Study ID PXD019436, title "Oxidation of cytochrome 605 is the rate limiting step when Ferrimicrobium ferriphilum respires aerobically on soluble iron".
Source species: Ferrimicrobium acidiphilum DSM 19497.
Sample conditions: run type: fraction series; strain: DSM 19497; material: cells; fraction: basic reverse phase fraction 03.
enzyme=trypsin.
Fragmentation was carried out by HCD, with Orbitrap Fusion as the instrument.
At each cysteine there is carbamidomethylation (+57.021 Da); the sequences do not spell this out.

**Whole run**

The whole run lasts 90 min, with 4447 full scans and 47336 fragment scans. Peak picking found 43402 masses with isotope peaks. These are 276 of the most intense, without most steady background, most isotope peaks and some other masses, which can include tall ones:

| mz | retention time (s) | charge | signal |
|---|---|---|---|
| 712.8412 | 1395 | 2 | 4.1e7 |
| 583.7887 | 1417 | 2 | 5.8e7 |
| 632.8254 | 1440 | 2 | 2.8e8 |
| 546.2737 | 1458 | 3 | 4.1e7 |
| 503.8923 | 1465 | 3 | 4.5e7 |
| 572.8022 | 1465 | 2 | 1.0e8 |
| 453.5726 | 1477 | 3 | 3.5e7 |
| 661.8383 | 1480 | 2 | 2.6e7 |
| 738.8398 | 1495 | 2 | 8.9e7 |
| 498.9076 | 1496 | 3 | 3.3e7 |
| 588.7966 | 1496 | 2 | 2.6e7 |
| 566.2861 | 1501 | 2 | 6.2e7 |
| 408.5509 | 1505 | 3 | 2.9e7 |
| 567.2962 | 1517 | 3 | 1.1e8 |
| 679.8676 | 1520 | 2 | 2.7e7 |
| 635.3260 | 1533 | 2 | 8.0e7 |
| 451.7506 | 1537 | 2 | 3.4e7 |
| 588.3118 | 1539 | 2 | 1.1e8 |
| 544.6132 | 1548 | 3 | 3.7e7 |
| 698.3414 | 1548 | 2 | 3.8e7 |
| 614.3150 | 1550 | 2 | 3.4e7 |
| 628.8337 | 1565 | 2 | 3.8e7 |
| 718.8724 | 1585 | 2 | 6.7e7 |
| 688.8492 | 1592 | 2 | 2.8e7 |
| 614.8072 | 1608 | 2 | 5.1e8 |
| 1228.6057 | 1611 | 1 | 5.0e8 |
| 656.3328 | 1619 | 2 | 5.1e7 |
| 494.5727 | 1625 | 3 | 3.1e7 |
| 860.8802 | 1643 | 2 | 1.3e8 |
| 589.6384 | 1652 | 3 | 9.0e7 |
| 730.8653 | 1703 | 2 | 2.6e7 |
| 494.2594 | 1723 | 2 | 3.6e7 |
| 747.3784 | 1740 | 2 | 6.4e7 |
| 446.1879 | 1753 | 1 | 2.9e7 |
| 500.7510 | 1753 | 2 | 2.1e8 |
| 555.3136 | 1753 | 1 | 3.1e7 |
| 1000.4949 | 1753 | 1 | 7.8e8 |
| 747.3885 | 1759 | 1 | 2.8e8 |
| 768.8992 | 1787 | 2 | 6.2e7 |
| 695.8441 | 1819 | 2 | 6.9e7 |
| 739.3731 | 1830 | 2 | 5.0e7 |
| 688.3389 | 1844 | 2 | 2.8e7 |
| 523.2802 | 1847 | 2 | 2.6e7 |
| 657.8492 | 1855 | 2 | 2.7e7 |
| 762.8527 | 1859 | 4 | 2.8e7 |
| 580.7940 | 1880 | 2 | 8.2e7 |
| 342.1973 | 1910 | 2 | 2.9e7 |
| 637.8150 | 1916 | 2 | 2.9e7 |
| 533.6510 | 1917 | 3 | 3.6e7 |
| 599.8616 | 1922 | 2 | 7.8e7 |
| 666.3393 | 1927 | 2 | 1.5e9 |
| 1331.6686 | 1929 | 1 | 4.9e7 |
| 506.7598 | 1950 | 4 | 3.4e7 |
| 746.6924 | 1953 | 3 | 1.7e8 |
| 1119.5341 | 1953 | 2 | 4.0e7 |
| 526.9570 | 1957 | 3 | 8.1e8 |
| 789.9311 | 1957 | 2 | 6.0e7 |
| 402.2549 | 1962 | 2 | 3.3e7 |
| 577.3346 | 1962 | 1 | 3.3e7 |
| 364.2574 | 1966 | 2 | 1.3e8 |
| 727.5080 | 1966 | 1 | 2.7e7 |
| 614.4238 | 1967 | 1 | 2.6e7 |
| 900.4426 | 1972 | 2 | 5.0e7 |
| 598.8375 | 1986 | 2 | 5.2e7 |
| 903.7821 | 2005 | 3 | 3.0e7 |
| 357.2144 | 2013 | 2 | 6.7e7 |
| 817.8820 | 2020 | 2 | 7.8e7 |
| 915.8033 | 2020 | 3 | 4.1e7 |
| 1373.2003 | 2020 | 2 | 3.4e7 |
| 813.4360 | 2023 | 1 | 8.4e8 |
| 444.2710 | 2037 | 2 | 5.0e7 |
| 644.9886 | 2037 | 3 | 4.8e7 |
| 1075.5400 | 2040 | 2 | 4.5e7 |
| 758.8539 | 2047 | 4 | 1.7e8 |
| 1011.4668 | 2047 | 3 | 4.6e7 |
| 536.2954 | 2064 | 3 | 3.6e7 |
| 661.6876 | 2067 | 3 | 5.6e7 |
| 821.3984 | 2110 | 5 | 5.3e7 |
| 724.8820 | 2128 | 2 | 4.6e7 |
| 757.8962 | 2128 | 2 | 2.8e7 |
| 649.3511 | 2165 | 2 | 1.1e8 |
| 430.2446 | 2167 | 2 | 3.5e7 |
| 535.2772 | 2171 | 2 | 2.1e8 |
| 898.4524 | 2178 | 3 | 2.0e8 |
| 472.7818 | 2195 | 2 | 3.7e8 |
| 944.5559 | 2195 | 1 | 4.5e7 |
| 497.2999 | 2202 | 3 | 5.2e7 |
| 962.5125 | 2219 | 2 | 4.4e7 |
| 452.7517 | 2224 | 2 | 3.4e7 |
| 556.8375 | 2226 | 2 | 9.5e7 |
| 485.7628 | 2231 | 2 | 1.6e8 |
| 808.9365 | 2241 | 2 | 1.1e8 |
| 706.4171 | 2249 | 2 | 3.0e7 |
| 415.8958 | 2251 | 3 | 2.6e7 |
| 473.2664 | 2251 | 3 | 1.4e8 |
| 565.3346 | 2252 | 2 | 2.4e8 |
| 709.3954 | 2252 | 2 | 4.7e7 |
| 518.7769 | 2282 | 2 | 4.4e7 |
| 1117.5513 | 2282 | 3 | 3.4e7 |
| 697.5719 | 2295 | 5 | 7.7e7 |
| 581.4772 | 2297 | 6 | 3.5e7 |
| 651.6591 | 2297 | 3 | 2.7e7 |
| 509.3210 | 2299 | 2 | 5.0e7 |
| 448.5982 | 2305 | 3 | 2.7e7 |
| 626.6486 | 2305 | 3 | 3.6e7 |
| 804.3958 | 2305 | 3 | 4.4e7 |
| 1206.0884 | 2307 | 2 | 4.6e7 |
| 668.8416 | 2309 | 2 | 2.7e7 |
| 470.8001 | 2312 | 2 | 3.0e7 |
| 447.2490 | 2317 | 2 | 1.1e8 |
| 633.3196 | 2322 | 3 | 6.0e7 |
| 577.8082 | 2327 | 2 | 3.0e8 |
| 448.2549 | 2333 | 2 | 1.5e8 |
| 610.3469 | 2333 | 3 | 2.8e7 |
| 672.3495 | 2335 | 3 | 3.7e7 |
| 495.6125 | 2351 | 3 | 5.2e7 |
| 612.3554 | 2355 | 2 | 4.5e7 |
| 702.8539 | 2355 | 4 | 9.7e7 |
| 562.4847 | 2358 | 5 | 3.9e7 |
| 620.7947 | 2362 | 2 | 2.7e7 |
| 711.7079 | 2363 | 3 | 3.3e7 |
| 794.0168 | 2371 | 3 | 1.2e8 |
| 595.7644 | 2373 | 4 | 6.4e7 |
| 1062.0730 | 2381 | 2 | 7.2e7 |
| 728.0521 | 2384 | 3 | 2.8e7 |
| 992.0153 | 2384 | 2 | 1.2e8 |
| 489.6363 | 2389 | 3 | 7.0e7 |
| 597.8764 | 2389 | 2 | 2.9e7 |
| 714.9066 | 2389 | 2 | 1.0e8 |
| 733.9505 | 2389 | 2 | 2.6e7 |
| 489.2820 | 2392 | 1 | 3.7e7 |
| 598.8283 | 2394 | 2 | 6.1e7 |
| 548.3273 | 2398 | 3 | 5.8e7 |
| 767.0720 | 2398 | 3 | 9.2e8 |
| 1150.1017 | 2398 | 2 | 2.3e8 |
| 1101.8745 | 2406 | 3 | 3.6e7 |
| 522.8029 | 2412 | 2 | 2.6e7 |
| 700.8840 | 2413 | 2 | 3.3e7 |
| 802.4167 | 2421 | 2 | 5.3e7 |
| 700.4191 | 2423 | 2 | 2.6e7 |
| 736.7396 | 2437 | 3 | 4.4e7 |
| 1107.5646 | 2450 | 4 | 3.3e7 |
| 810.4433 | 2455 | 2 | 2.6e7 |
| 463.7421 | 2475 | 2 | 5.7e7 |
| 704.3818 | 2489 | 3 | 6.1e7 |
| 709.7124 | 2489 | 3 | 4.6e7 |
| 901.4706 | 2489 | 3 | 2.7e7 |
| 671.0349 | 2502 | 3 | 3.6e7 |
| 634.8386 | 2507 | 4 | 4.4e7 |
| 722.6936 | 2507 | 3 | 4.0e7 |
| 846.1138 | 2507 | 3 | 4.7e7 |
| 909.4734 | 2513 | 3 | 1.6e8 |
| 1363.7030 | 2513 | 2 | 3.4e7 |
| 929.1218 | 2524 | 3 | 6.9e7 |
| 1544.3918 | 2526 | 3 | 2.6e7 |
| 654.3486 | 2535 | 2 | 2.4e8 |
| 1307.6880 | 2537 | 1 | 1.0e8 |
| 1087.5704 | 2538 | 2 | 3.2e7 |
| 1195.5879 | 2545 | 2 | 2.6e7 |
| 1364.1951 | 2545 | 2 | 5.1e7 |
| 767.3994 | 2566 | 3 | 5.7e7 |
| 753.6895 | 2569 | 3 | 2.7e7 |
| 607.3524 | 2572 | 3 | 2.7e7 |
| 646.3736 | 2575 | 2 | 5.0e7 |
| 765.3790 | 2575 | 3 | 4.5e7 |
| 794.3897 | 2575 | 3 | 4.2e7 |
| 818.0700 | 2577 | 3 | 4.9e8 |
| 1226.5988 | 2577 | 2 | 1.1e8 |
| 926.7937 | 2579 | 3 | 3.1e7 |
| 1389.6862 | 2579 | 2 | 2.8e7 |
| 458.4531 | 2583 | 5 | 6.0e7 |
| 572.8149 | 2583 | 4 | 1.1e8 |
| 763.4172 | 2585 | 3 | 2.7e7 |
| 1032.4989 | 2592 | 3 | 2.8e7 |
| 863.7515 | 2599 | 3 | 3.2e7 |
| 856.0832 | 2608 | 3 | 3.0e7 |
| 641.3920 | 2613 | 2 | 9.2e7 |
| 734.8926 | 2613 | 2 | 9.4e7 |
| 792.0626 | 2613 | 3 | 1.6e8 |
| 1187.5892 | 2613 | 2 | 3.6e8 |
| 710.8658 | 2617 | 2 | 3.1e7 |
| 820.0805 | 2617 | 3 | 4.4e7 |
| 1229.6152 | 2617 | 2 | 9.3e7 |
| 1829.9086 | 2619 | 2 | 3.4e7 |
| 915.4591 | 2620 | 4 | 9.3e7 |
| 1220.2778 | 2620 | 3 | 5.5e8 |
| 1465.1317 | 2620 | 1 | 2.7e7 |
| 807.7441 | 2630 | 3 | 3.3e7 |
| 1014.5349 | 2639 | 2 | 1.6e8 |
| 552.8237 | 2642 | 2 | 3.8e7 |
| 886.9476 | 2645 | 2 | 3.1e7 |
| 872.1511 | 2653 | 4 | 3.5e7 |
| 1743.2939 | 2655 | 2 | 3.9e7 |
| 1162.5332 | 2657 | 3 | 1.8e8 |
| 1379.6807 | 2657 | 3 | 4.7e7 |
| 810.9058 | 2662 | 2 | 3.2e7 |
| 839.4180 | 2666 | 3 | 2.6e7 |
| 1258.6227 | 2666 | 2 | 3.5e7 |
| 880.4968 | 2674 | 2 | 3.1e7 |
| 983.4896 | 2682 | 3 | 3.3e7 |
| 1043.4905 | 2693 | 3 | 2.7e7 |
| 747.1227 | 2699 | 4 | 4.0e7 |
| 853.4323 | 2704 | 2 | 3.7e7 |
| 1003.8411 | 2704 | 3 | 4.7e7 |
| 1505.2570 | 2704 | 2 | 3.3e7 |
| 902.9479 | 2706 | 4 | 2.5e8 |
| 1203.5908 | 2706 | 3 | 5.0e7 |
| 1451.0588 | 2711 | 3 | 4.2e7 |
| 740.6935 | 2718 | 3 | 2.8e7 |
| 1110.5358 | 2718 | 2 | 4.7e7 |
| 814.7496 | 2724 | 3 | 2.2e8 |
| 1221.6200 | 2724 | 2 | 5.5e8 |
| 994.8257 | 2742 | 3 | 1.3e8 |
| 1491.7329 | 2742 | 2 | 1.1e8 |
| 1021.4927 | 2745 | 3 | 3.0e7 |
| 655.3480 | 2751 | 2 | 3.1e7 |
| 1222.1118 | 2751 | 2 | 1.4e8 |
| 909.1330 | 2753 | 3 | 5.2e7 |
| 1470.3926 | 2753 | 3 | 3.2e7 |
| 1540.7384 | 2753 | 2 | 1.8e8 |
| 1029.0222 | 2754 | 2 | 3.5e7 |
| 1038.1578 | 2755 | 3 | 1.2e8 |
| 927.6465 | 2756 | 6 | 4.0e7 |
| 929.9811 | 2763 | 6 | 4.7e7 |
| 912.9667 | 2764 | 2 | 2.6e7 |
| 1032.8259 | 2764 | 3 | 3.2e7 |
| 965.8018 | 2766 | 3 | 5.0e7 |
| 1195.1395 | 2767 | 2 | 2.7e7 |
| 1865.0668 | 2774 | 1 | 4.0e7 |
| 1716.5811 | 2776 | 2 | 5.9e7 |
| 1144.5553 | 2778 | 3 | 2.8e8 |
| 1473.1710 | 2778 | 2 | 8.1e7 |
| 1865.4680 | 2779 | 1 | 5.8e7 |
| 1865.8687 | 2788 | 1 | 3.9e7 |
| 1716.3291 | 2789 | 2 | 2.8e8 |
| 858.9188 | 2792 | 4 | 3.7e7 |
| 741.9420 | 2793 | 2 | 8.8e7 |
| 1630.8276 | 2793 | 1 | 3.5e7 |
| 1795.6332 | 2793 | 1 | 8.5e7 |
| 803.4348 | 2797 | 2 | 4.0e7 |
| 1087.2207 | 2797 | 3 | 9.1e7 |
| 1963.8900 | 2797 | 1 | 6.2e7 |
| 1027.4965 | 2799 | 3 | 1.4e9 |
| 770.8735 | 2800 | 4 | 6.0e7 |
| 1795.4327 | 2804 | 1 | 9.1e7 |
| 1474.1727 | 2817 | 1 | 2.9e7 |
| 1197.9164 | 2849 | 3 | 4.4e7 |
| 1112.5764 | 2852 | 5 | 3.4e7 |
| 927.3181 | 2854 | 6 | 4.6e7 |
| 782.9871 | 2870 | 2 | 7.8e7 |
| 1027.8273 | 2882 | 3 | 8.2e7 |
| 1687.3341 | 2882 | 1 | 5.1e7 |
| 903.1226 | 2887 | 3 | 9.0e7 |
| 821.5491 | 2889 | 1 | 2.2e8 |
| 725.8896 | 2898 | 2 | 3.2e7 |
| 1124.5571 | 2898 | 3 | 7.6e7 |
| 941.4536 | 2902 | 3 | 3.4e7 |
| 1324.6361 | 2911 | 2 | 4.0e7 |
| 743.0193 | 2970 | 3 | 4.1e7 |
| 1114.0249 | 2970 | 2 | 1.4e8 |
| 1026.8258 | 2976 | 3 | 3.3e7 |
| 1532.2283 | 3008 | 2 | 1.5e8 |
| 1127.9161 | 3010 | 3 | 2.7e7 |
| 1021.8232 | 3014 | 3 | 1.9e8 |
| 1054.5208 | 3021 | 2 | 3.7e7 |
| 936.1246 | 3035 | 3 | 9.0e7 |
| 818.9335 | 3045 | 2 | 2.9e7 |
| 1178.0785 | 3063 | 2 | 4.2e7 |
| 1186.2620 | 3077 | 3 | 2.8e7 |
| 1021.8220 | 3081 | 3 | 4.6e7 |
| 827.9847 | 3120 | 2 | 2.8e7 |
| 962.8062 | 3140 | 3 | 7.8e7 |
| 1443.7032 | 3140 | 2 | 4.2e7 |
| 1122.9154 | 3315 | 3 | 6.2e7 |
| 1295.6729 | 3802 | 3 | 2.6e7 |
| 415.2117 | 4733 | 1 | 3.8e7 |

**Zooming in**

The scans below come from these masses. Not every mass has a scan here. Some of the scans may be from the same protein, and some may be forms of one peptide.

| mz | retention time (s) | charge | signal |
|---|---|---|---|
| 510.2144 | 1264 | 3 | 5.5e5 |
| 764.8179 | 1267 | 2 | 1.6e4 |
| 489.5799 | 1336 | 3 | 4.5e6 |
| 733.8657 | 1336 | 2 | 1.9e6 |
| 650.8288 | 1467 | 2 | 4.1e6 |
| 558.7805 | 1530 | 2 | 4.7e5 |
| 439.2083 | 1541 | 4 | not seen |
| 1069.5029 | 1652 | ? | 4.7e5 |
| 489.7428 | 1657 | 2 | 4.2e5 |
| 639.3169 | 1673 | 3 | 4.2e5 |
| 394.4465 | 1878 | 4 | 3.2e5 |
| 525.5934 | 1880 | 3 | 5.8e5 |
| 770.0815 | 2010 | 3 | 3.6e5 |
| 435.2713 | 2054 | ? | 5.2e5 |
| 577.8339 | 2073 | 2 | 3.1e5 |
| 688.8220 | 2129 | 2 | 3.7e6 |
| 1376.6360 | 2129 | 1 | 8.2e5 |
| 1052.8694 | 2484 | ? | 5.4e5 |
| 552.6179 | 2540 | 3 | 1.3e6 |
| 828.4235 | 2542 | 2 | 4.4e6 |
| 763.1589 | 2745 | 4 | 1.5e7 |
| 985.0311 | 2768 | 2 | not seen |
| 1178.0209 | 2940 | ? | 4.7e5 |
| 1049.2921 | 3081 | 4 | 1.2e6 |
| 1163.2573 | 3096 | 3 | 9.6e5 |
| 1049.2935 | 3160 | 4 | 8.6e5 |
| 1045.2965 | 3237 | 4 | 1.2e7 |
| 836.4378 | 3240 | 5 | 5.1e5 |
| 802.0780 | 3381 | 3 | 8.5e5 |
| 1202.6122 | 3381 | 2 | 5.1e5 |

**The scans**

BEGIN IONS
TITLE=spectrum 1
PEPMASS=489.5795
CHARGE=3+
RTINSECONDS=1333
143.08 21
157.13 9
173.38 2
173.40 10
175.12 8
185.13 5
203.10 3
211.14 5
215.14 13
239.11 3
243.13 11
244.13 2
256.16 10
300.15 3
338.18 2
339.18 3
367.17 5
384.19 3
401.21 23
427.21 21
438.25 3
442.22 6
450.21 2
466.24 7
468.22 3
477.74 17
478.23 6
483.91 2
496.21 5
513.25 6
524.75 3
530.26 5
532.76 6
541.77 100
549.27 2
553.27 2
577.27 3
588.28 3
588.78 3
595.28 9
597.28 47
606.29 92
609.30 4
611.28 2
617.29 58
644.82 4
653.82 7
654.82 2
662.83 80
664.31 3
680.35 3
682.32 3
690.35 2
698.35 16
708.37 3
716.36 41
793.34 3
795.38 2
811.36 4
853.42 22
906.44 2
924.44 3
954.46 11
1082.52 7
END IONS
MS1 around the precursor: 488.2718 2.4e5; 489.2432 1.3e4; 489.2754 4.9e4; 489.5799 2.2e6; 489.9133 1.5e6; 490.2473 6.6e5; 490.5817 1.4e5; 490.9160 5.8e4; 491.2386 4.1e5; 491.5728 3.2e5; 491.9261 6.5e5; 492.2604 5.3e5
Peak assignments: 175.12 y1 +R, 401.21 y3 +PE, 530.26 y4 +E, 617.29 y5 +S, 716.36 y6 +V, 853.42 y7 +H, 427.21 y7²⁺, 954.46 y8 +T, 477.74 y8²⁺, 513.25 y9²⁺ +A, 1082.52 y10 +G, 541.77 y10²⁺, 606.29 y11²⁺ +E, 662.83 y12²⁺ +L, 442.22 y12³⁺, 698.35 y13²⁺ +A, 143.08 b2 +AA, 256.16 b3 +L, 384.19 y3-NH3, 532.76 y10-H2O²⁺, 597.28 y11-H2O²⁺, 653.82 y12-H2O²⁺, 483.91 precursor-NH3³⁺, 157.13 int(AL-CO), 185.13 int(AL), 215.14 int(LE-CO), 239.11 int(TH), 243.13 int(LE), 300.15 int(LEG), 338.18 int(THV), 367.17 int(GATH)
Candidate: AALEGATHVSEPER, probability 0.99
Source protein: Exodeoxyribonuclease III (xthA, A0A0D8FS58)

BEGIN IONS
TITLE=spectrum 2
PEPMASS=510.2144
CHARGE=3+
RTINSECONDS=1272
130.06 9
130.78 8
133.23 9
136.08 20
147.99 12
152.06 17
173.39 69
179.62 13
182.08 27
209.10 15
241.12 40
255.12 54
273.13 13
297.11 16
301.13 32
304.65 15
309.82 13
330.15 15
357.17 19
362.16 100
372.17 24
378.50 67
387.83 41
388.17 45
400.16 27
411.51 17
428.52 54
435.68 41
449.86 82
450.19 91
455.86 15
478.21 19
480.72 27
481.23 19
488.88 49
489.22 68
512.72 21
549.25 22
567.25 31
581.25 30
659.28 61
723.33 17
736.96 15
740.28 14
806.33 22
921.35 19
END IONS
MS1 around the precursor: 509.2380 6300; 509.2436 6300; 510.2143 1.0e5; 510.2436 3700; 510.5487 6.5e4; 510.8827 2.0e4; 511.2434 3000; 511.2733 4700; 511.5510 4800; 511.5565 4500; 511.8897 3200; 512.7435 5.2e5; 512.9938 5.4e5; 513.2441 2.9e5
Peak assignments: 182.08 y1 +Y, 297.11 y2 +D, 659.28 y6, 330.15 y6²⁺, 806.33 y7 +M(ox), 921.35 y8 +D, 301.13 b2 +HY, 372.17 b3 +A, 255.12 b4²⁺ +H, 304.65 b5²⁺ +V, 723.33 b6 +D, 362.16 b6²⁺, 435.68 b7²⁺ +M(ox), 512.72 b9²⁺ +PG, 581.25 b10²⁺ +H, 273.13 a2, 488.88 precursor-CH4SO³⁺, 478.21 int(PGHAD), 136.08 imm. Y, 489.22 precursor-CH4SO³⁺ isotope
Candidate: HYAHVDM(ox)PGHADY, probability 0.99
Source protein: Elongation factor Tu (tuf, A0A0D8FWX0)

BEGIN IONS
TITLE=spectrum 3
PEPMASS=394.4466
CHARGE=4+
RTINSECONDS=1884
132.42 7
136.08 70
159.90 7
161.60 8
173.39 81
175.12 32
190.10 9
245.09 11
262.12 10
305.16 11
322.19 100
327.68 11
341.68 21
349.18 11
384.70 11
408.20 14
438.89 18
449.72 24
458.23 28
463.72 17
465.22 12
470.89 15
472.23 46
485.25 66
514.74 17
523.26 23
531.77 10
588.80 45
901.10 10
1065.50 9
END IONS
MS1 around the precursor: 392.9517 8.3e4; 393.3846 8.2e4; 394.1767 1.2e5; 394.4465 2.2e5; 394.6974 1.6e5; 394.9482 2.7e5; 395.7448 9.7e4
Peak assignments: 175.12 y1 +R, 322.19 y2 +F, 161.60 y2²⁺, 485.25 y3 +Y, 588.80 y8²⁺, 262.12 b2 +FN, 408.20 b6²⁺, 472.23 b7²⁺ +Q, 305.16 y2-NH3, 245.09 b2-NH3, 463.72 b7-NH3²⁺, 136.08 imm. Y
Candidate: FNHYRPQFYFR, probability 0.99
Source protein: Elongation factor Tu (tuf, A0A0D8FWX0)

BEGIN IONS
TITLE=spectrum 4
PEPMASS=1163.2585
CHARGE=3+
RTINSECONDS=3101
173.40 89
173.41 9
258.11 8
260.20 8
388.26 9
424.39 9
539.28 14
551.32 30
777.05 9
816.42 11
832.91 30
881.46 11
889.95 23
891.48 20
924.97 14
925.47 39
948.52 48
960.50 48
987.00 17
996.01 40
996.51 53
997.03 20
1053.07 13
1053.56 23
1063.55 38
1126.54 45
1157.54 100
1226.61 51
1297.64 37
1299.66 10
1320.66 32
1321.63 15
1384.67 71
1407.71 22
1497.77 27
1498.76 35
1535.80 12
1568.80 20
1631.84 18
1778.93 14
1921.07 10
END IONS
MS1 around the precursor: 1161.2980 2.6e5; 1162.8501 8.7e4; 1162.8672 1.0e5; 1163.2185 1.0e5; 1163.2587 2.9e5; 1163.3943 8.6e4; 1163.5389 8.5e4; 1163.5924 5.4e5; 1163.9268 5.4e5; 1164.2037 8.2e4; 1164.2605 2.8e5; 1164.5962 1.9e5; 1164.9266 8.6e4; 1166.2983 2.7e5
Peak assignments: 260.20 y2 +LK, 388.26 y3 +Q, 551.32 y4 +Y, 891.48 y8, 948.52 y9 +G, 1063.55 y10 +D, 1226.61 y11 +Y, 1297.64 y12 +A, 1384.67 y13 +S, 1497.77 y14 +I, 1568.80 y15 +A, 1126.54 b11, 1407.71 b14 +PAI, 1535.80 b15 +Q, 832.91 b16²⁺ +E, 924.97 b18²⁺ +IA, 960.50 b19²⁺ +A, 996.01 b20²⁺ +A, 987.00 b20-H2O²⁺, 258.11 int(QE), 539.28 int(PAIQE), 996.51 b20²⁺ isotope, 1498.76 y14 isotope
Candidate: SLESVHSGSLEPAIQEIAAAISAYDGPSGVYQLK, probability 0.90
Source protein: L-glutamate gamma-semialdehyde dehydrogenase (rocA2, A0A0D8FUP3)

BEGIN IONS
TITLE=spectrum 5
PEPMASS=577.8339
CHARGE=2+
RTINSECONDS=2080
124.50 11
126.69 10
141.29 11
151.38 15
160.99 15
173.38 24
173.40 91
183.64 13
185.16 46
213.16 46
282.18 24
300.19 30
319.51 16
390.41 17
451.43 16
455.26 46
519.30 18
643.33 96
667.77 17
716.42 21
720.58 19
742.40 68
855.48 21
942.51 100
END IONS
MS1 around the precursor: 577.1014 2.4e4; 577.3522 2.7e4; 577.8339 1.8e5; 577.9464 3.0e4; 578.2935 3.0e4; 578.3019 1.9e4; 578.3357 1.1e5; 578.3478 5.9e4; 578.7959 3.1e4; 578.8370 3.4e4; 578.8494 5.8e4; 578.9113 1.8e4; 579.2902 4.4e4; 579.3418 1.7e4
Peak assignments: none
Candidate: none found

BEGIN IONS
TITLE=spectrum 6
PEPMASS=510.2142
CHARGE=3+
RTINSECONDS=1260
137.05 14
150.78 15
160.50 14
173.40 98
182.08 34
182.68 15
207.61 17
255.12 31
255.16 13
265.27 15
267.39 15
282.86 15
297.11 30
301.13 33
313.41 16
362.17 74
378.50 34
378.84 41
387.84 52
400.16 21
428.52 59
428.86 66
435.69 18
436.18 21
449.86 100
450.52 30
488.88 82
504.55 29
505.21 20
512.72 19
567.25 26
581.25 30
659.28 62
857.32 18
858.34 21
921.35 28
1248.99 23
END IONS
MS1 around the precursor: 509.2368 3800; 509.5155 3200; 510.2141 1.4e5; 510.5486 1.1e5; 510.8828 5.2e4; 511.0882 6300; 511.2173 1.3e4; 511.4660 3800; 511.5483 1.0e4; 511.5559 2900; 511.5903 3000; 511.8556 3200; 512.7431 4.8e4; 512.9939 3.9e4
Same precursor as scan 2 and at about the same time. The peaks in common include that scan's b6²⁺, b7²⁺, b9²⁺, b10²⁺, y1, y2, y6 and y8.
Peak assignments: 182.08 y1 +Y, 297.11 y2 +D, 505.21 y4 +HA, 659.28 y6 +PG, 921.35 y8 +DM(ox), 301.13 b2 +HY, 255.12 b4²⁺ +AH, 362.17 b6²⁺ +VD, 435.69 b7²⁺ +M(ox), 512.72 b9²⁺ +PG, 581.25 b10²⁺ +H, 488.88 precursor-CH4SO³⁺
Candidate: HYAHVDM(ox)PGHADY, probability 0.99
Source protein: Elongation factor Tu (tuf, A0A0D8FWX0)

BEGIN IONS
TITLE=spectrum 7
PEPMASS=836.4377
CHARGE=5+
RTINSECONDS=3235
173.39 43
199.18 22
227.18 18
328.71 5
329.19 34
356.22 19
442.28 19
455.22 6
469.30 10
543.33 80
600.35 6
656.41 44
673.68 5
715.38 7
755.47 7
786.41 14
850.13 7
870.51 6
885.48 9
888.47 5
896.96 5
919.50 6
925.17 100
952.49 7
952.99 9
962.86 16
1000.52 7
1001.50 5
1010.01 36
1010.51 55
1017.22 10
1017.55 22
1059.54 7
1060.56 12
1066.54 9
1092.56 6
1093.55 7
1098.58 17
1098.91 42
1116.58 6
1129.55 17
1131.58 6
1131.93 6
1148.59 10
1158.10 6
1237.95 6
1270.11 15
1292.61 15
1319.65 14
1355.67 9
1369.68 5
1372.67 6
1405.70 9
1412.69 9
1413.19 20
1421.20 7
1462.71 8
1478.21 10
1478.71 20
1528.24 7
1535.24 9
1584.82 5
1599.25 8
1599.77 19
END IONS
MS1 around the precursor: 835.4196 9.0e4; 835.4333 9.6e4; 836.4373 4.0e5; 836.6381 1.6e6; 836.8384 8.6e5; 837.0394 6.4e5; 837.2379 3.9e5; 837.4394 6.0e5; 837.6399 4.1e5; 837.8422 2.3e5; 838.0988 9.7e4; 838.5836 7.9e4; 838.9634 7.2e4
Peak assignments: 329.19 y3 +PGR, 442.28 y4 +I, 543.33 y5 +T, 656.41 y6 +L, 328.71 y6²⁺, 755.47 y7 +V, 870.51 y8 +D, 925.17 y24³⁺, 962.86 y25³⁺ +I, 1017.22 y26³⁺ +Y, 1098.58 y28³⁺ +DE, 227.18 b2 +II, 356.22 b3 +E, 469.30 b4 +L, 600.35 b5 +M, 715.38 b6 +D, 786.41 b7 +A, 885.48 b8 +V, 1000.52 b9 +D, 1129.55 b10 +E, 1292.61 b11 +Y, 1405.70 b12 +I, 199.18 a2, 455.22 int(PIED), 1017.55 y26³⁺ isotope, 1098.91 y28³⁺ isotope
Candidate: IIELMDAVDEYIPEPDRPLDRPFLMPIEDVLTIPGR, probability 0.99
Source protein: Elongation factor Tu (tuf, A0A0D8FWX0)

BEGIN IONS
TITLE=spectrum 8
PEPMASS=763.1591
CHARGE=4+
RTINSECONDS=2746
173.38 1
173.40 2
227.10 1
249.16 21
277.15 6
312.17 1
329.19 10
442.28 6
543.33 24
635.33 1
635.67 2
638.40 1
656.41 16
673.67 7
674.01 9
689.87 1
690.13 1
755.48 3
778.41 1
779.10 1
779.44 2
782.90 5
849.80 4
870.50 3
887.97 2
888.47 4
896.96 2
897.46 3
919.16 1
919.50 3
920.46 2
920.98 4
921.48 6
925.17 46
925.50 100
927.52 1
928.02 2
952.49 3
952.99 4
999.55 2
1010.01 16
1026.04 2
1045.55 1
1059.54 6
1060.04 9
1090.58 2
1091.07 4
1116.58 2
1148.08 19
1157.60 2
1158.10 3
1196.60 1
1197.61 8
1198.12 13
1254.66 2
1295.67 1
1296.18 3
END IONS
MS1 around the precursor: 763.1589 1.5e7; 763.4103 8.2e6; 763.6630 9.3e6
Relative to scan 7, the neutral mass is about 1128.54 Da lighter. The peaks in common include that scan's y3, y4, y5, y6, y7 and y24³⁺. Shifted by that mass: scan 7's b12 to 277.15 (b2 here).
Peak assignments: 329.19 y3 +PGR, 442.28 y4 +I, 543.33 y5 +T, 656.41 y6 +L, 755.48 y7 +V, 999.55 y9 +ED, 927.52 y16²⁺, 779.10 y20³⁺, 849.80 y22³⁺ +PD, 925.17 y24³⁺ +PE, 277.15 b2 +YI, 1196.60 b10, 920.98 b15²⁺, 1026.04 b17²⁺ +PI, 1148.08 b19²⁺ +ED, 1197.61 b20²⁺ +V, 312.17 y3-NH3, 638.40 y6-H2O, 1295.67 b22-H2O²⁺, 249.16 a2, 227.10 int(PE), 779.44 y20³⁺ isotope, 921.48 b15²⁺ isotope, 925.50 y24³⁺ isotope, 928.02 y16²⁺ isotope, 1198.12 b20²⁺ isotope, 1296.18 b22-H2O²⁺ isotope
Candidate: YIPEPDRPLDRPFLMPIEDVLTIPGR, probability 0.90
Source protein: Elongation factor Tu (tuf, A0A0D8FWX0)

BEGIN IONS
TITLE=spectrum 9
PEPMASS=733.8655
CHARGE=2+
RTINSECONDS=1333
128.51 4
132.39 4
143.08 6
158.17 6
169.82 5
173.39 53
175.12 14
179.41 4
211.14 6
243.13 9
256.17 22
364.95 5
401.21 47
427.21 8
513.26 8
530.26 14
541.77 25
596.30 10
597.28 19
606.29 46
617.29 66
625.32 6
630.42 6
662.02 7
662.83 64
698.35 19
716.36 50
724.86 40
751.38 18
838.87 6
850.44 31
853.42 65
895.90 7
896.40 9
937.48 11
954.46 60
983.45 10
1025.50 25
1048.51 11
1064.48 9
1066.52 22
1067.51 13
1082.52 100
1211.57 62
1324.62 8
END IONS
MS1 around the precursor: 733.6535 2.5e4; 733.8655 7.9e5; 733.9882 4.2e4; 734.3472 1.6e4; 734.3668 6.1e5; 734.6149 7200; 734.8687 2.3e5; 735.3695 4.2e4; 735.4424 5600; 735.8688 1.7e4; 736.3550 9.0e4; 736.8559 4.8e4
Same neutral mass as scan 1, in a different charge state and at about the same time. Recurring here: scan 1's y7, y7²⁺, y8, y10, y10²⁺, y11²⁺, y12²⁺ and y13²⁺.
Peak assignments: 175.12 y1 +R, 401.21 y3 +PE, 530.26 y4 +E, 617.29 y5 +S, 716.36 y6 +V, 853.42 y7 +H, 427.21 y7²⁺, 954.46 y8 +T, 1025.50 y9 +A, 1082.52 y10 +G, 541.77 y10²⁺, 1211.57 y11 +E, 606.29 y11²⁺, 662.83 y12²⁺ +L, 698.35 y13²⁺ +A, 143.08 b2 +AA, 256.17 b3 +L, 751.38 b8, 850.44 b9 +V, 937.48 b10 +S, 1066.52 b11 +E, 597.28 y11-H2O²⁺, 596.30 b7-H2O, 1048.51 b11-H2O, 724.86 precursor-H2O²⁺, 243.13 int(LE)
Candidate: AALEGATHVSEPER, probability 0.99
Source protein: Exodeoxyribonuclease III (xthA, A0A0D8FS58)

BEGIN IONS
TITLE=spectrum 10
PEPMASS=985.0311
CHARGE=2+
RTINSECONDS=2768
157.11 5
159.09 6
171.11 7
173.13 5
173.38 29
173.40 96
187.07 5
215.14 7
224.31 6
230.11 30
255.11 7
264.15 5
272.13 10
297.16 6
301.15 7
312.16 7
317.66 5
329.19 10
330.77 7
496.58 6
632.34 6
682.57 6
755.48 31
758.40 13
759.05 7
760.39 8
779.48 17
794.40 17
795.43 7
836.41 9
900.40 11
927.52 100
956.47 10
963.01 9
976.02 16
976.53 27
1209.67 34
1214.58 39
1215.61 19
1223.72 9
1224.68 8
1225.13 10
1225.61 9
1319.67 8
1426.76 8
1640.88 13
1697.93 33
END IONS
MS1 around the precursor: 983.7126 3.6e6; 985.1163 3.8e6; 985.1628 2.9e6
Compared with scan 8, the neutral mass is about 1080.56 Da lighter. The peaks in common include that scan's y3, y7 and y16²⁺.
Peak assignments: 329.19 y3 +PGR, 755.48 y7, 1209.67 y11, 1697.93 y15, 927.52 y16²⁺ +R, 272.13 b2 +DR, 760.39 b6, 1214.58 b10, 1426.76 b12 +VL, 1640.88 b14 +TI, 157.11 y1-H2O, 312.16 y3-NH3, 255.11 b2-NH3, 976.02 precursor-H2O²⁺, 976.53 precursor-NH3²⁺
Candidate: DRPFLMPIEDVLTIPGR, probability 0.90
Source protein: Elongation factor Tu (tuf, A0A0D8FWX0)

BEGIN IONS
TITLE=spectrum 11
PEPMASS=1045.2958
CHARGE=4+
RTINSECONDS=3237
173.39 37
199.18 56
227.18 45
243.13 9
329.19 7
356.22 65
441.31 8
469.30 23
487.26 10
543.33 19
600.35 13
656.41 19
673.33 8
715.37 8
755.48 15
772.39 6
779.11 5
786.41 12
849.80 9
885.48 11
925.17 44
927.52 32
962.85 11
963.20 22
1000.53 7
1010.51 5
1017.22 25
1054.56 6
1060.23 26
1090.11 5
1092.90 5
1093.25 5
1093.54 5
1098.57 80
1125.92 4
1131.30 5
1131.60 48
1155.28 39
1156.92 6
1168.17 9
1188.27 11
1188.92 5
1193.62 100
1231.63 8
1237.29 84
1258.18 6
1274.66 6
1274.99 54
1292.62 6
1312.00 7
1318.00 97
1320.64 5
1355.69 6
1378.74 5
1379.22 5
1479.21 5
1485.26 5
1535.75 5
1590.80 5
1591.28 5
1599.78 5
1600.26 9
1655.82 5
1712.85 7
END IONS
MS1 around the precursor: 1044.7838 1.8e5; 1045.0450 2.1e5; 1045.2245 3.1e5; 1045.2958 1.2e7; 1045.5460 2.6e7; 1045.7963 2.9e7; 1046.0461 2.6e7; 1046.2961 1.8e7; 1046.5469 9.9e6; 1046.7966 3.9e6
Same neutral mass as scan 7, at another charge and at about the same time. Shared peaks include scan 7's y3, y5, y6, y7, y24³⁺, y25³⁺, y26³⁺ and y28³⁺.
Peak assignments: 329.19 y3 +PGR, 543.33 y5 +TI, 656.41 y6 +L, 755.48 y7 +V, 927.52 y16²⁺, 1090.11 y19²⁺ +PLD, 1168.17 y20²⁺ +R, 779.11 y20³⁺, 849.80 y22³⁺ +PD, 925.17 y24³⁺ +PE, 962.85 y25³⁺ +I, 1017.22 y26³⁺ +Y, 1060.23 y27³⁺ +E, 1098.57 y28³⁺ +D, 1131.60 y29³⁺ +V, 1155.28 y30³⁺ +A, 1193.62 y31³⁺ +D, 1237.29 y32³⁺ +M, 1274.99 y33³⁺ +L, 1318.00 y34³⁺ +E, 1355.69 y35³⁺ +I, 227.18 b2 +II, 356.22 b3 +E, 469.30 b4 +L, 600.35 b5 +M, 715.37 b6 +D, 786.41 b7 +A, 885.48 b8 +V, 1292.62 b11 +DEY, 1485.26 b25²⁺, 1378.74 y24-NH3²⁺, 199.18 a2, 441.31 a4, 243.13 int(IE), 487.26 int(IELM)
Candidate: IIELMDAVDEYIPEPDRPLDRPFLMPIEDVLTIPGR, probability 0.99
Source protein: Elongation factor Tu (tuf, A0A0D8FWX0)

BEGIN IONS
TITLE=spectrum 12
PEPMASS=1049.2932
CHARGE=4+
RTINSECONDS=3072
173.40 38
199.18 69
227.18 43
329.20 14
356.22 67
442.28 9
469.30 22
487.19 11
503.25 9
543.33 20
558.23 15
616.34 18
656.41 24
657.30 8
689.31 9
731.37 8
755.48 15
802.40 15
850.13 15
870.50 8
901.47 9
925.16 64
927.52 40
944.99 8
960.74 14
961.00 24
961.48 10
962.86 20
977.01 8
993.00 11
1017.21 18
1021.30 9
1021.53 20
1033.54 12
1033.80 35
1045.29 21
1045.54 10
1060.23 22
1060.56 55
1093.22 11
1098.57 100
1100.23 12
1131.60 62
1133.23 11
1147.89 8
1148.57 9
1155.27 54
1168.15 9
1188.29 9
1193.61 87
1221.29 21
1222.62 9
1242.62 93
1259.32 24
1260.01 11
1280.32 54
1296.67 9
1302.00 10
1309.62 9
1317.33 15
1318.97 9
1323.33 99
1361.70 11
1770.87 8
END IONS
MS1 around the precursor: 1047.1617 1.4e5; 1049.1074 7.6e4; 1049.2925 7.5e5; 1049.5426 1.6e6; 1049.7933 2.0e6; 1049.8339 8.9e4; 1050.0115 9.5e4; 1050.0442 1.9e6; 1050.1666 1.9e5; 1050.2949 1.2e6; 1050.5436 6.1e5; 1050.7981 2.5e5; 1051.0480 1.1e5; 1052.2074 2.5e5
Compared with scan 11, the neutral mass is about 15.99 Da heavier. The peaks in common include scan 11's y24³⁺, y25³⁺, y26³⁺, y27³⁺, y28³⁺, y29³⁺, y30³⁺ and y31³⁺. Moved by the same mass, divided by the ion's charge: that scan's b5 to 616.34, b6 to 731.37, b7 to 802.40, b8 to 901.47, y32³⁺ to 1242.62.
Peak assignments: 329.20 y3 +PGR, 442.28 y4 +I, 543.33 y5 +T, 656.41 y6 +L, 755.48 y7 +V, 870.50 y8 +D, 927.52 y16²⁺, 1168.15 y20²⁺, 925.16 y24³⁺, 962.86 y25³⁺ +I, 1017.21 y26³⁺ +Y, 1060.23 y27³⁺ +E, 1098.57 y28³⁺ +D, 1131.60 y29³⁺ +V, 1155.27 y30³⁺ +A, 1193.61 y31³⁺ +D, 1242.62 y32³⁺ +M(ox), 1280.32 y33³⁺ +L, 1323.33 y34³⁺ +E, 227.18 b2 +II, 356.22 b3 +E, 469.30 b4 +L, 616.34 b5 +M(ox), 731.37 b6 +D, 802.40 b7 +A, 901.47 b8 +V, 199.18 a2, 503.25 int(EYIP), 1060.56 y27³⁺ isotope
Candidate: IIELM(ox)DAVDEYIPEPDRPLDRPFLMPIEDVLTIPGR, probability 0.99
Source protein: Elongation factor Tu (tuf, A0A0D8FWX0)

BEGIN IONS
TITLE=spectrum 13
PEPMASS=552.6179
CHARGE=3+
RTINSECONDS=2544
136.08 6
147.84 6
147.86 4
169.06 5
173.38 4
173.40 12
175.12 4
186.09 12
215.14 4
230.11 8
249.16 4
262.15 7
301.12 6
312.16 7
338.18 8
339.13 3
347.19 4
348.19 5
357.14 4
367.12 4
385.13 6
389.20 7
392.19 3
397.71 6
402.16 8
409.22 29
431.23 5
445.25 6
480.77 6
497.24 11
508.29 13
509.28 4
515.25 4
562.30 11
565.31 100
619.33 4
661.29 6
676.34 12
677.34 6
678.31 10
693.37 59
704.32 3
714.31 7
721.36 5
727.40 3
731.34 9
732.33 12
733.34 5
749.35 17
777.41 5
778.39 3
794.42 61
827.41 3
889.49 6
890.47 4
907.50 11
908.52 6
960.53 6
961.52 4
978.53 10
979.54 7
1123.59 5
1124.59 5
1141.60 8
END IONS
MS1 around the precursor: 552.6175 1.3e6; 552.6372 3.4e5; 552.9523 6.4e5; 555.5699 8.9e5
Peak assignments: 175.12 y1 +R, 262.15 y2 +S, 409.22 y3 +F, 508.29 y4 +V, 565.31 y5 +G, 693.37 y6 +Q, 347.19 y6²⁺, 794.42 y7 +T, 397.71 y7²⁺, 907.50 y8 +L, 978.53 y9 +A, 1141.60 y10 +Y, 186.09 b2 +AN, 301.12 b3 +D, 402.16 b4 +T, 515.25 b5 +I, 678.31 b6 +Y, 749.35 b7 +A, 392.19 y3-NH3, 676.34 y6-NH3, 338.18 y6-H2O²⁺, 389.20 y7-NH3²⁺, 889.49 y8-H2O, 890.47 y8-NH3, 445.25 y8-H2O²⁺, 960.53 y9-H2O, 961.52 y9-NH3, 480.77 y9-H2O²⁺, 1123.59 y10-H2O, 562.30 y10-H2O²⁺, 619.33 y11-NH3²⁺, 169.06 b2-NH3, 385.13 b4-NH3, 497.24 b5-H2O, 661.29 b6-NH3, 731.34 b7-H2O, 732.33 b7-NH3, 721.36 a7, 215.14 int(TI), 230.11 int(TQ), 348.19 int(IYA), 136.08 imm. Y, 1124.59 y10-H2O isotope
Candidate: ANDTIYALTQGVFSR, probability 0.99
Source protein: L-glutamate gamma-semialdehyde dehydrogenase (rocA2, A0A0D8FUP3)

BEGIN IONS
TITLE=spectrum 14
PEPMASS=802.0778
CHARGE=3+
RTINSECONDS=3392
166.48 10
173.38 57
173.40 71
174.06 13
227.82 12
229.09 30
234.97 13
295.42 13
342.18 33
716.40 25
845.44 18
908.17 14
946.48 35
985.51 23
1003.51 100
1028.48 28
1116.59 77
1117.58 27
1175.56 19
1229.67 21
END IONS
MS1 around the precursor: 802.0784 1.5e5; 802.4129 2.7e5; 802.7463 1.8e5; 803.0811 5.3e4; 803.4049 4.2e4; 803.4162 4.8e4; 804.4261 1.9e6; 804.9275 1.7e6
Peak assignments: 716.40 y6, 845.44 y7 +E, 946.48 y8 +T, 1003.51 y9 +G, 1116.59 y10 +L, 1229.67 y11 +I, 229.09 b2 +NN, 342.18 b3 +I, 1028.48 b9, 1175.56 b10 +F, 985.51 y9-H2O
Candidate: NNIIEMANQFILGTELDEIAR, probability 0.90
Source protein: L-glutamate gamma-semialdehyde dehydrogenase (rocA2, A0A0D8FUP3)

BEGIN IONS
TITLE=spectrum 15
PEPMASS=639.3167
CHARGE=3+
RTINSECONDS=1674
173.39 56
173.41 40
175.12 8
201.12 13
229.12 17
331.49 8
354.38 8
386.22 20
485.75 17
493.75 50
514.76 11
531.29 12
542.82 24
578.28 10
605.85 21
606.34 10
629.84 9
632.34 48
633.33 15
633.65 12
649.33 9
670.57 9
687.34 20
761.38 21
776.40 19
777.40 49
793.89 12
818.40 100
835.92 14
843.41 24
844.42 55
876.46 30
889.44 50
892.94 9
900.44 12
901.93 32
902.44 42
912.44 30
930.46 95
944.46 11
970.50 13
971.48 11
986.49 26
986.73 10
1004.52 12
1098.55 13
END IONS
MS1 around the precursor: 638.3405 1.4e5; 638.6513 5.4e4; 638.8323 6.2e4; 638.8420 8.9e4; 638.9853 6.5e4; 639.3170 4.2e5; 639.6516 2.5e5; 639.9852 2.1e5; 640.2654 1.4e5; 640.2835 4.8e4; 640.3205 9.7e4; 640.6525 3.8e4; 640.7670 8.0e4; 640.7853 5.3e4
Peak assignments: 175.12 y1 +R, 531.29 y4 +NQ(deam)L, 632.34 y5 +T, 761.38 y6 +E, 818.40 y7 +G, 889.44 y8 +A, 986.49 y9 +P, 493.75 y9²⁺, 793.89 y14²⁺, 844.42 y15²⁺ +T, 901.93 y16²⁺ +D, 229.12 b2 +LD, 930.46 b8, 1098.55 b10 +PA, 578.28 b11²⁺ +G, 835.92 y15-NH3²⁺, 892.94 y16-H2O²⁺, 912.44 b8-H2O, 201.12 a2, 633.65 precursor-NH3³⁺, 902.44 y16²⁺ isotope
Candidate: LDTERLDSPAGETNQ(deam)LR, probability 0.55 or LDTERLDSPAGETN(deam)QLR, probability 0.40
Source protein: L-glutamate gamma-semialdehyde dehydrogenase (rocA2, A0A0D8FUP3)

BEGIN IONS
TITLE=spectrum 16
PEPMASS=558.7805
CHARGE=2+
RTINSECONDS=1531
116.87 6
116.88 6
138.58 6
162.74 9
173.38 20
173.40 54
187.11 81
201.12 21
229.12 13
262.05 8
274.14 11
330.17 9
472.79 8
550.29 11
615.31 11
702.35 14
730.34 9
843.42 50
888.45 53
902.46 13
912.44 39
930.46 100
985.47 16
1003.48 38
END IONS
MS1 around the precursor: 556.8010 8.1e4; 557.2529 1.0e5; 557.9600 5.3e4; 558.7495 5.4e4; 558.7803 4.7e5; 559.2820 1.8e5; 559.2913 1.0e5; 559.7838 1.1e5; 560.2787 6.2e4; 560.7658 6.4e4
Peak assignments: 187.11 y2 +PA, 274.14 y3 +S, 888.45 y8, 1003.48 y9 +D, 229.12 b2 +LD, 330.17 b3 +T, 615.31 b5 +ER, 843.42 b7 +LD, 930.46 b8 +S, 985.47 y9-H2O, 912.44 b8-H2O, 201.12 a2, 902.46 a8
Candidate: LDTERLDSPA, probability 0.99
Source protein: L-glutamate gamma-semialdehyde dehydrogenase (rocA2, A0A0D8FUP3)

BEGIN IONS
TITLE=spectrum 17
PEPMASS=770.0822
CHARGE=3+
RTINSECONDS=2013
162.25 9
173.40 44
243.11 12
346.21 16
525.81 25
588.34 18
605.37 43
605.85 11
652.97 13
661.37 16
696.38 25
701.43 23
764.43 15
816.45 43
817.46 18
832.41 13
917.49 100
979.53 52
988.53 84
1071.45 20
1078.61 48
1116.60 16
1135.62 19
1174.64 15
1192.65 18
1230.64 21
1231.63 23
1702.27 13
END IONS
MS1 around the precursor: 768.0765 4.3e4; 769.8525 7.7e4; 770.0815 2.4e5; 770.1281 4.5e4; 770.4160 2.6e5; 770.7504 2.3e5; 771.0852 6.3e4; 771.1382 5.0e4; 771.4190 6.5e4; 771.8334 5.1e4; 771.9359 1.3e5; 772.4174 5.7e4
Peak assignments: 346.21 y3 +QAK, 588.34 y5 +EL, 701.43 y6 +I, 816.45 y7 +D, 917.49 y8 +T, 988.53 y9 +A, 1116.60 y10 +Q, 1230.64 y12 +GG, 605.37 b5, 979.53 b9, 1078.61 b10 +V, 1135.62 b11 +G, 1192.65 b12 +G, 696.38 b14²⁺ +QA, 1174.64 b12-H2O, 243.11 int(GGQ)
Candidate: ILLHQPYGGVGGQATDIELQAK, probability 0.99
Source protein: ATP-dependent Clp protease proteolytic subunit (clpP, A0A0D8FXX7)

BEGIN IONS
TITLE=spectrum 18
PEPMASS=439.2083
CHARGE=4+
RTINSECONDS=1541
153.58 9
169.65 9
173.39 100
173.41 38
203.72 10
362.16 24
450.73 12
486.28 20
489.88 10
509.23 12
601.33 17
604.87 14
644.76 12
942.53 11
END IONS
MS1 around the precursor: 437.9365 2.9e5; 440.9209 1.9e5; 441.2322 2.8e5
Peak assignments: 450.73 y8²⁺, 509.23 b4, 362.16 b6²⁺ +VD
Candidate: HYAHVDMPGHADYIK, probability 0.60
Source protein: Elongation factor Tu (tuf, A0A0D8FWX0), if the peptide is right

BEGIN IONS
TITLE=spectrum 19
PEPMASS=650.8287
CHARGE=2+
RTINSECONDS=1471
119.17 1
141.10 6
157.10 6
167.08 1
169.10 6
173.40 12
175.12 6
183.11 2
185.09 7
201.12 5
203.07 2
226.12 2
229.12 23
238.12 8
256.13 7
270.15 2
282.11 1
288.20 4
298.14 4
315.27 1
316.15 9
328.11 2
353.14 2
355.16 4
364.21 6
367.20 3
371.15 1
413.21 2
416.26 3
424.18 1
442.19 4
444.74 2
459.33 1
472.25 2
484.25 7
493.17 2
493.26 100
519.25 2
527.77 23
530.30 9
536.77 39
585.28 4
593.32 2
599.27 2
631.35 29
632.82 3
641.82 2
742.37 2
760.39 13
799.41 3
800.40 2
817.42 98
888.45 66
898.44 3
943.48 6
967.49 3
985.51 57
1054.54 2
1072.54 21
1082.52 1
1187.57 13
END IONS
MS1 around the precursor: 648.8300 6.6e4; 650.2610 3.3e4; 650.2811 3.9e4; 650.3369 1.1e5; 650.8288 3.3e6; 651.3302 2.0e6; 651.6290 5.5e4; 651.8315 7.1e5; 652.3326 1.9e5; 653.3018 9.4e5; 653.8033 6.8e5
Peak assignments: 175.12 y1 +R, 288.20 y2 +L, 416.26 y3 +Q, 530.30 y4 +N, 631.35 y5 +T, 760.39 y6 +E, 817.42 y7 +G, 888.45 y8 +A, 985.51 y9 +P, 493.26 y9²⁺, 1072.54 y10 +S, 536.77 y10²⁺, 1187.57 y11 +D, 229.12 b2 +LD, 316.15 b3 +S, 413.21 b4 +P, 484.25 b5 +A, 799.41 y7-H2O, 967.49 y9-H2O, 527.77 y10-H2O²⁺, 585.28 y11-H2O²⁺, 298.14 b3-H2O, 201.12 a2, 641.82 precursor-H2O²⁺, 141.10 int(PA-CO), 157.10 int(SP-CO), 167.08 int(SP-H2O), 169.10 int(PA), 185.09 int(SP), 203.07 int(DS), 226.12 int(PAG), 238.12 int(SPA-H2O), 256.13 int(SPA), 355.16 int(PAGE), 371.15 int(DSPA)
Candidate: LDSPAGETNQLR, probability 0.99
Source protein: L-glutamate gamma-semialdehyde dehydrogenase (rocA2, A0A0D8FUP3)

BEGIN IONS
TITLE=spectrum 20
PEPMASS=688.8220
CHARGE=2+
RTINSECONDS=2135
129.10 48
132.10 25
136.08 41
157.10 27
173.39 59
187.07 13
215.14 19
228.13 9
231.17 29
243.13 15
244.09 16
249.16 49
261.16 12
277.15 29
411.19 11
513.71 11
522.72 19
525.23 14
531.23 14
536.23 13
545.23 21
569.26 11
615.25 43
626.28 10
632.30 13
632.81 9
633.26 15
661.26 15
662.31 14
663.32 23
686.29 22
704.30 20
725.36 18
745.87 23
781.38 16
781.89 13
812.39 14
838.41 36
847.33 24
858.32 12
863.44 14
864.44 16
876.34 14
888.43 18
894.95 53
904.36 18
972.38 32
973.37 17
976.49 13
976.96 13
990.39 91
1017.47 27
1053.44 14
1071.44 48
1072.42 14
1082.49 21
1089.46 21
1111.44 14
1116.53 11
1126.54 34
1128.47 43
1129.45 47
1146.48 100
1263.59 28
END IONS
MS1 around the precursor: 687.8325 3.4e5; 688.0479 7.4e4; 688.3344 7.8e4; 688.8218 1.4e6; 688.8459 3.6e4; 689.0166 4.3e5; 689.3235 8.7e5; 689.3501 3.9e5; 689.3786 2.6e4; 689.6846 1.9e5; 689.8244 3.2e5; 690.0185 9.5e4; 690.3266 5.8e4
Peak assignments: 132.10 y1 +L, 231.17 y2 +V, 243.13 b2 +EL, 633.26 b6, 704.30 b7 +A, 876.34 b9 +GD, 990.39 b10 +N, 1089.46 b11 +V, 1146.48 b12 +G, 411.19 b4-H2O, 615.25 b6-H2O, 686.29 b7-H2O, 858.32 b9-H2O, 972.38 b10-H2O, 973.37 b10-NH3, 1071.44 b11-H2O, 1072.42 b11-NH3, 1128.47 b12-H2O, 1129.45 b12-NH3, 215.14 a2, 129.10 int(VG-CO), 157.10 int(VG), 187.07 int(GE), 244.09 int(GEG)
Candidate: ELGEGM(ox)AGDNVGVL, probability 0.99
Source protein: Elongation factor Tu (tuf, A0A0D8FWX0)

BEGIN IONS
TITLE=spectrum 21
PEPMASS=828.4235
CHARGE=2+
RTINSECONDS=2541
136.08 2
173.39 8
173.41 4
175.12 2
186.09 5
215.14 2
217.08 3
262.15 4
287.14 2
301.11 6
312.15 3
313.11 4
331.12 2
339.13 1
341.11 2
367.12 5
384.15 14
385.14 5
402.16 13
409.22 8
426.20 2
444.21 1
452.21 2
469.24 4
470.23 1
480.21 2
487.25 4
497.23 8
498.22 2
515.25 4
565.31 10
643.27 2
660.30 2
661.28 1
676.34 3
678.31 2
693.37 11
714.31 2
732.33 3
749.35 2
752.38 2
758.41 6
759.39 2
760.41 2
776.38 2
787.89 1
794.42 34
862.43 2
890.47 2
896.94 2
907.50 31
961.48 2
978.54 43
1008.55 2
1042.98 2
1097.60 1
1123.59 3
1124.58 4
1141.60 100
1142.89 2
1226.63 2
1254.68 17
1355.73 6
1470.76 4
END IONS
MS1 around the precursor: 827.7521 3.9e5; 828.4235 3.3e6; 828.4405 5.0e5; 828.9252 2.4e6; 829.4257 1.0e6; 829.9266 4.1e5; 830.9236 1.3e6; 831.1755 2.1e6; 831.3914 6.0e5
Same neutral mass as scan 13, in a different charge state and at about the same time. Recurring here: that scan's y2, y3, y5, y6, y7, y8, y9 and y10.
Peak assignments: 175.12 y1 +R, 262.15 y2 +S, 409.22 y3 +F, 565.31 y5 +GV, 693.37 y6 +Q, 794.42 y7 +T, 907.50 y8 +L, 978.54 y9 +A, 1141.60 y10 +Y, 1254.68 y11 +I, 1355.73 y12 +T, 1470.76 y13 +D, 186.09 b2 +AN, 301.11 b3 +D, 402.16 b4 +T, 515.25 b5 +I, 678.31 b6 +Y, 749.35 b7 +A, 862.43 b8 +L, 676.34 y6-NH3, 890.47 y8-NH3, 1123.59 y10-H2O, 1124.58 y10-NH3, 384.15 b4-H2O, 385.14 b4-NH3, 497.23 b5-H2O, 498.22 b5-NH3, 660.30 b6-H2O, 661.28 b6-NH3, 732.33 b7-NH3, 487.25 a5, 215.14 int(TI), 217.08 int(DT), 287.14 int(TQG), 313.11 int(NDT-H2O), 331.12 int(NDT), 444.21 int(NDTI), 136.08 imm. Y
Candidate: ANDTIYALTQGVFSR, probability 0.99
Source protein: L-glutamate gamma-semialdehyde dehydrogenase (rocA2, A0A0D8FUP3)

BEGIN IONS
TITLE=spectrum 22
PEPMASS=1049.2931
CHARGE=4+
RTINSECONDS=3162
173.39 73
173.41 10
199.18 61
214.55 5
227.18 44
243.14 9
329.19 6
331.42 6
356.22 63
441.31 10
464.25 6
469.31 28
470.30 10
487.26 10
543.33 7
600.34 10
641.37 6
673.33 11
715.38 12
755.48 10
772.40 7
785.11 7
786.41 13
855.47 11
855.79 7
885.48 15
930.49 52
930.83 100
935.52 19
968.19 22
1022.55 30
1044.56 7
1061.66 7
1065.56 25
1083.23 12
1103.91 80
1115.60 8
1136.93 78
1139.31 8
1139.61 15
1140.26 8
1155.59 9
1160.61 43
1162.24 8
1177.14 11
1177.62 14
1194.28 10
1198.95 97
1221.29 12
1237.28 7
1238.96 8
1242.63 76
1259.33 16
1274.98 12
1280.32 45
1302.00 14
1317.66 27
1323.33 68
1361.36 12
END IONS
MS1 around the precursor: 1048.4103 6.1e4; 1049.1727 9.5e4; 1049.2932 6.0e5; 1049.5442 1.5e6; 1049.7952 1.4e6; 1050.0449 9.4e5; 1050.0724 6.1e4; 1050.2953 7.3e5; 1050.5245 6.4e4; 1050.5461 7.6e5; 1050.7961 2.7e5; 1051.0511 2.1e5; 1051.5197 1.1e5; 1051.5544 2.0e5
The same precursor as scan 12, but 2 min later. A modification may sit on another residue here, which would move the fragments between the two sites. Shared peaks include scan 12's b3, b4, y3, y5, y7, y32³⁺, y33³⁺ and y34³⁺.
Peak assignments: 329.19 y3 +PGR, 543.33 y5 +TI, 755.48 y7 +VL, 935.52 y16²⁺, 930.49 y24³⁺, 968.19 y25³⁺ +I, 1022.55 y26³⁺ +Y, 1065.56 y27³⁺ +E, 1103.91 y28³⁺ +D, 1136.93 y29³⁺ +V, 1160.61 y30³⁺ +A, 1198.95 y31³⁺ +D, 1242.63 y32³⁺ +M, 1280.32 y33³⁺ +L, 1323.33 y34³⁺ +E, 227.18 b2 +II, 356.22 b3 +E, 469.31 b4 +L, 600.34 b5 +M, 715.38 b6 +D, 786.41 b7 +A, 885.48 b8 +V, 199.18 a2, 441.31 a4, 243.14 int(IE), 487.26 int(IELM), 930.83 y24³⁺ isotope
Candidate: IIELMDAVDEYIPEPDRPLDRPFLM(ox)PIEDVLTIPGR, probability 0.90
Source protein: Elongation factor Tu (tuf, A0A0D8FWX0)

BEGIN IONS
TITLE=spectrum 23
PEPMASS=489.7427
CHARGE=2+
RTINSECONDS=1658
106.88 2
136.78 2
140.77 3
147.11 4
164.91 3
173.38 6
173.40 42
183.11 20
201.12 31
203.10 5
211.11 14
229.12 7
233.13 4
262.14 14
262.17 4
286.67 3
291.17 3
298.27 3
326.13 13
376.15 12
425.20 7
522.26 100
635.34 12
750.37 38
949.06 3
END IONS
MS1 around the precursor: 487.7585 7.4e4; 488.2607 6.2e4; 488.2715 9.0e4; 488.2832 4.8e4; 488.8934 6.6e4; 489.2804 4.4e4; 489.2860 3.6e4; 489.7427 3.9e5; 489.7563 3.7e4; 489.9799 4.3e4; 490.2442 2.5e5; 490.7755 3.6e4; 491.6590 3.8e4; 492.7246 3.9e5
Peak assignments: 147.11 y1 +K, 262.14 y2 +D, 425.20 y3 +Y, 522.26 y4 +P, 635.34 y5 +L, 750.37 y6 +D, 229.12 b2 +EV, 211.11 b2-H2O, 326.13 b3-H2O, 201.12 a2, 376.15 int(PYD)
Candidate: EVDLPYDK, probability 0.99
Source protein: RNA polymerase sigma factor (hrdB, A0A0D8FVI3)

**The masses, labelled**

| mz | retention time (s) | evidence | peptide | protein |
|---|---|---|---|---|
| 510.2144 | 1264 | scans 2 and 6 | HYAHVDM(ox)PGHADY | tuf |
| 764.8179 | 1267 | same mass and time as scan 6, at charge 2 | HYAHVDM(ox)PGHADY | tuf |
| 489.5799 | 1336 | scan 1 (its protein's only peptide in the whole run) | AALEGATHVSEPER | xthA (rests on one peptide) |
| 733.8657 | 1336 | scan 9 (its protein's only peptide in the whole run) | AALEGATHVSEPER | xthA (rests on one peptide) |
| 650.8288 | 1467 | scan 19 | LDSPAGETNQLR | rocA2 |
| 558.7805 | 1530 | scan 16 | LDTERLDSPA | rocA2 |
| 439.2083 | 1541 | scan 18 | HYAHVDMPGHADYIK (uncertain) | tuf, if the peptide is right |
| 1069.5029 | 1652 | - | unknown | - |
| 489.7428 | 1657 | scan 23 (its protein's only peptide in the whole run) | EVDLPYDK | hrdB (rests on one peptide) |
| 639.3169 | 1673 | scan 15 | LDTERLDSPAGETNQ(deam)LR (site uncertain) | rocA2 |
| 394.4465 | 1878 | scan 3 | FNHYRPQFYFR | tuf |
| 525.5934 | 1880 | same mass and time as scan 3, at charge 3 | FNHYRPQFYFR | tuf |
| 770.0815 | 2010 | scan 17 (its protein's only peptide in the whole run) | ILLHQPYGGVGGQATDIELQAK | clpP (rests on one peptide) |
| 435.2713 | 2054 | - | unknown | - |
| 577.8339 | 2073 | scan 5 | unknown | - |
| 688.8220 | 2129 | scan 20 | ELGEGM(ox)AGDNVGVL | tuf |
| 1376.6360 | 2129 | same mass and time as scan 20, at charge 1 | ELGEGM(ox)AGDNVGVL | tuf |
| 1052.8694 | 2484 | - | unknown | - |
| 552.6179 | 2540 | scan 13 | ANDTIYALTQGVFSR | rocA2 |
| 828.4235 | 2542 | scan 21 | ANDTIYALTQGVFSR | rocA2 |
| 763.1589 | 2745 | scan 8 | YIPEPDRPLDRPFLMPIEDVLTIPGR | tuf |
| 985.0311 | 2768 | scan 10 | DRPFLMPIEDVLTIPGR | tuf |
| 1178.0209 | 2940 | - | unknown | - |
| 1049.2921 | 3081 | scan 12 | IIELM(ox)DAVDEYIPEPDRPLDRPFLMPIEDVLTIPGR | tuf |
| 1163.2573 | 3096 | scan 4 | SLESVHSGSLEPAIQEIAAAISAYDGPSGVYQLK | rocA2 |
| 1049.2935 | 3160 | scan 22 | IIELMDAVDEYIPEPDRPLDRPFLM(ox)PIEDVLTIPGR | tuf |
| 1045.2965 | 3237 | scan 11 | IIELMDAVDEYIPEPDRPLDRPFLMPIEDVLTIPGR | tuf |
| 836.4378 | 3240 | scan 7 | IIELMDAVDEYIPEPDRPLDRPFLMPIEDVLTIPGR | tuf |
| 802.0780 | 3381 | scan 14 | NNIIEMANQFILGTELDEIAR | rocA2 |
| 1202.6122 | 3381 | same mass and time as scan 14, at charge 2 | NNIIEMANQFILGTELDEIAR | rocA2 |

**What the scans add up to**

- Scans 2, 3, 6, 7, 8, 10, 11, 12, 20 and 22: 6 peptides of Elongation factor Tu (tuf, A0A0D8FWX0). These scans cover residues 77-89, 190-225, 266-279 and 325-335 of its 395 residues. Scan 18 may belong here too.
- Scans 4, 13, 14, 15, 16, 19 and 21: 6 peptides of L-glutamate gamma-semialdehyde dehydrogenase (rocA2, A0A0D8FUP3). These scans cover residues 3-36, 111-131, 610-626 and 895-909 of its 984 residues.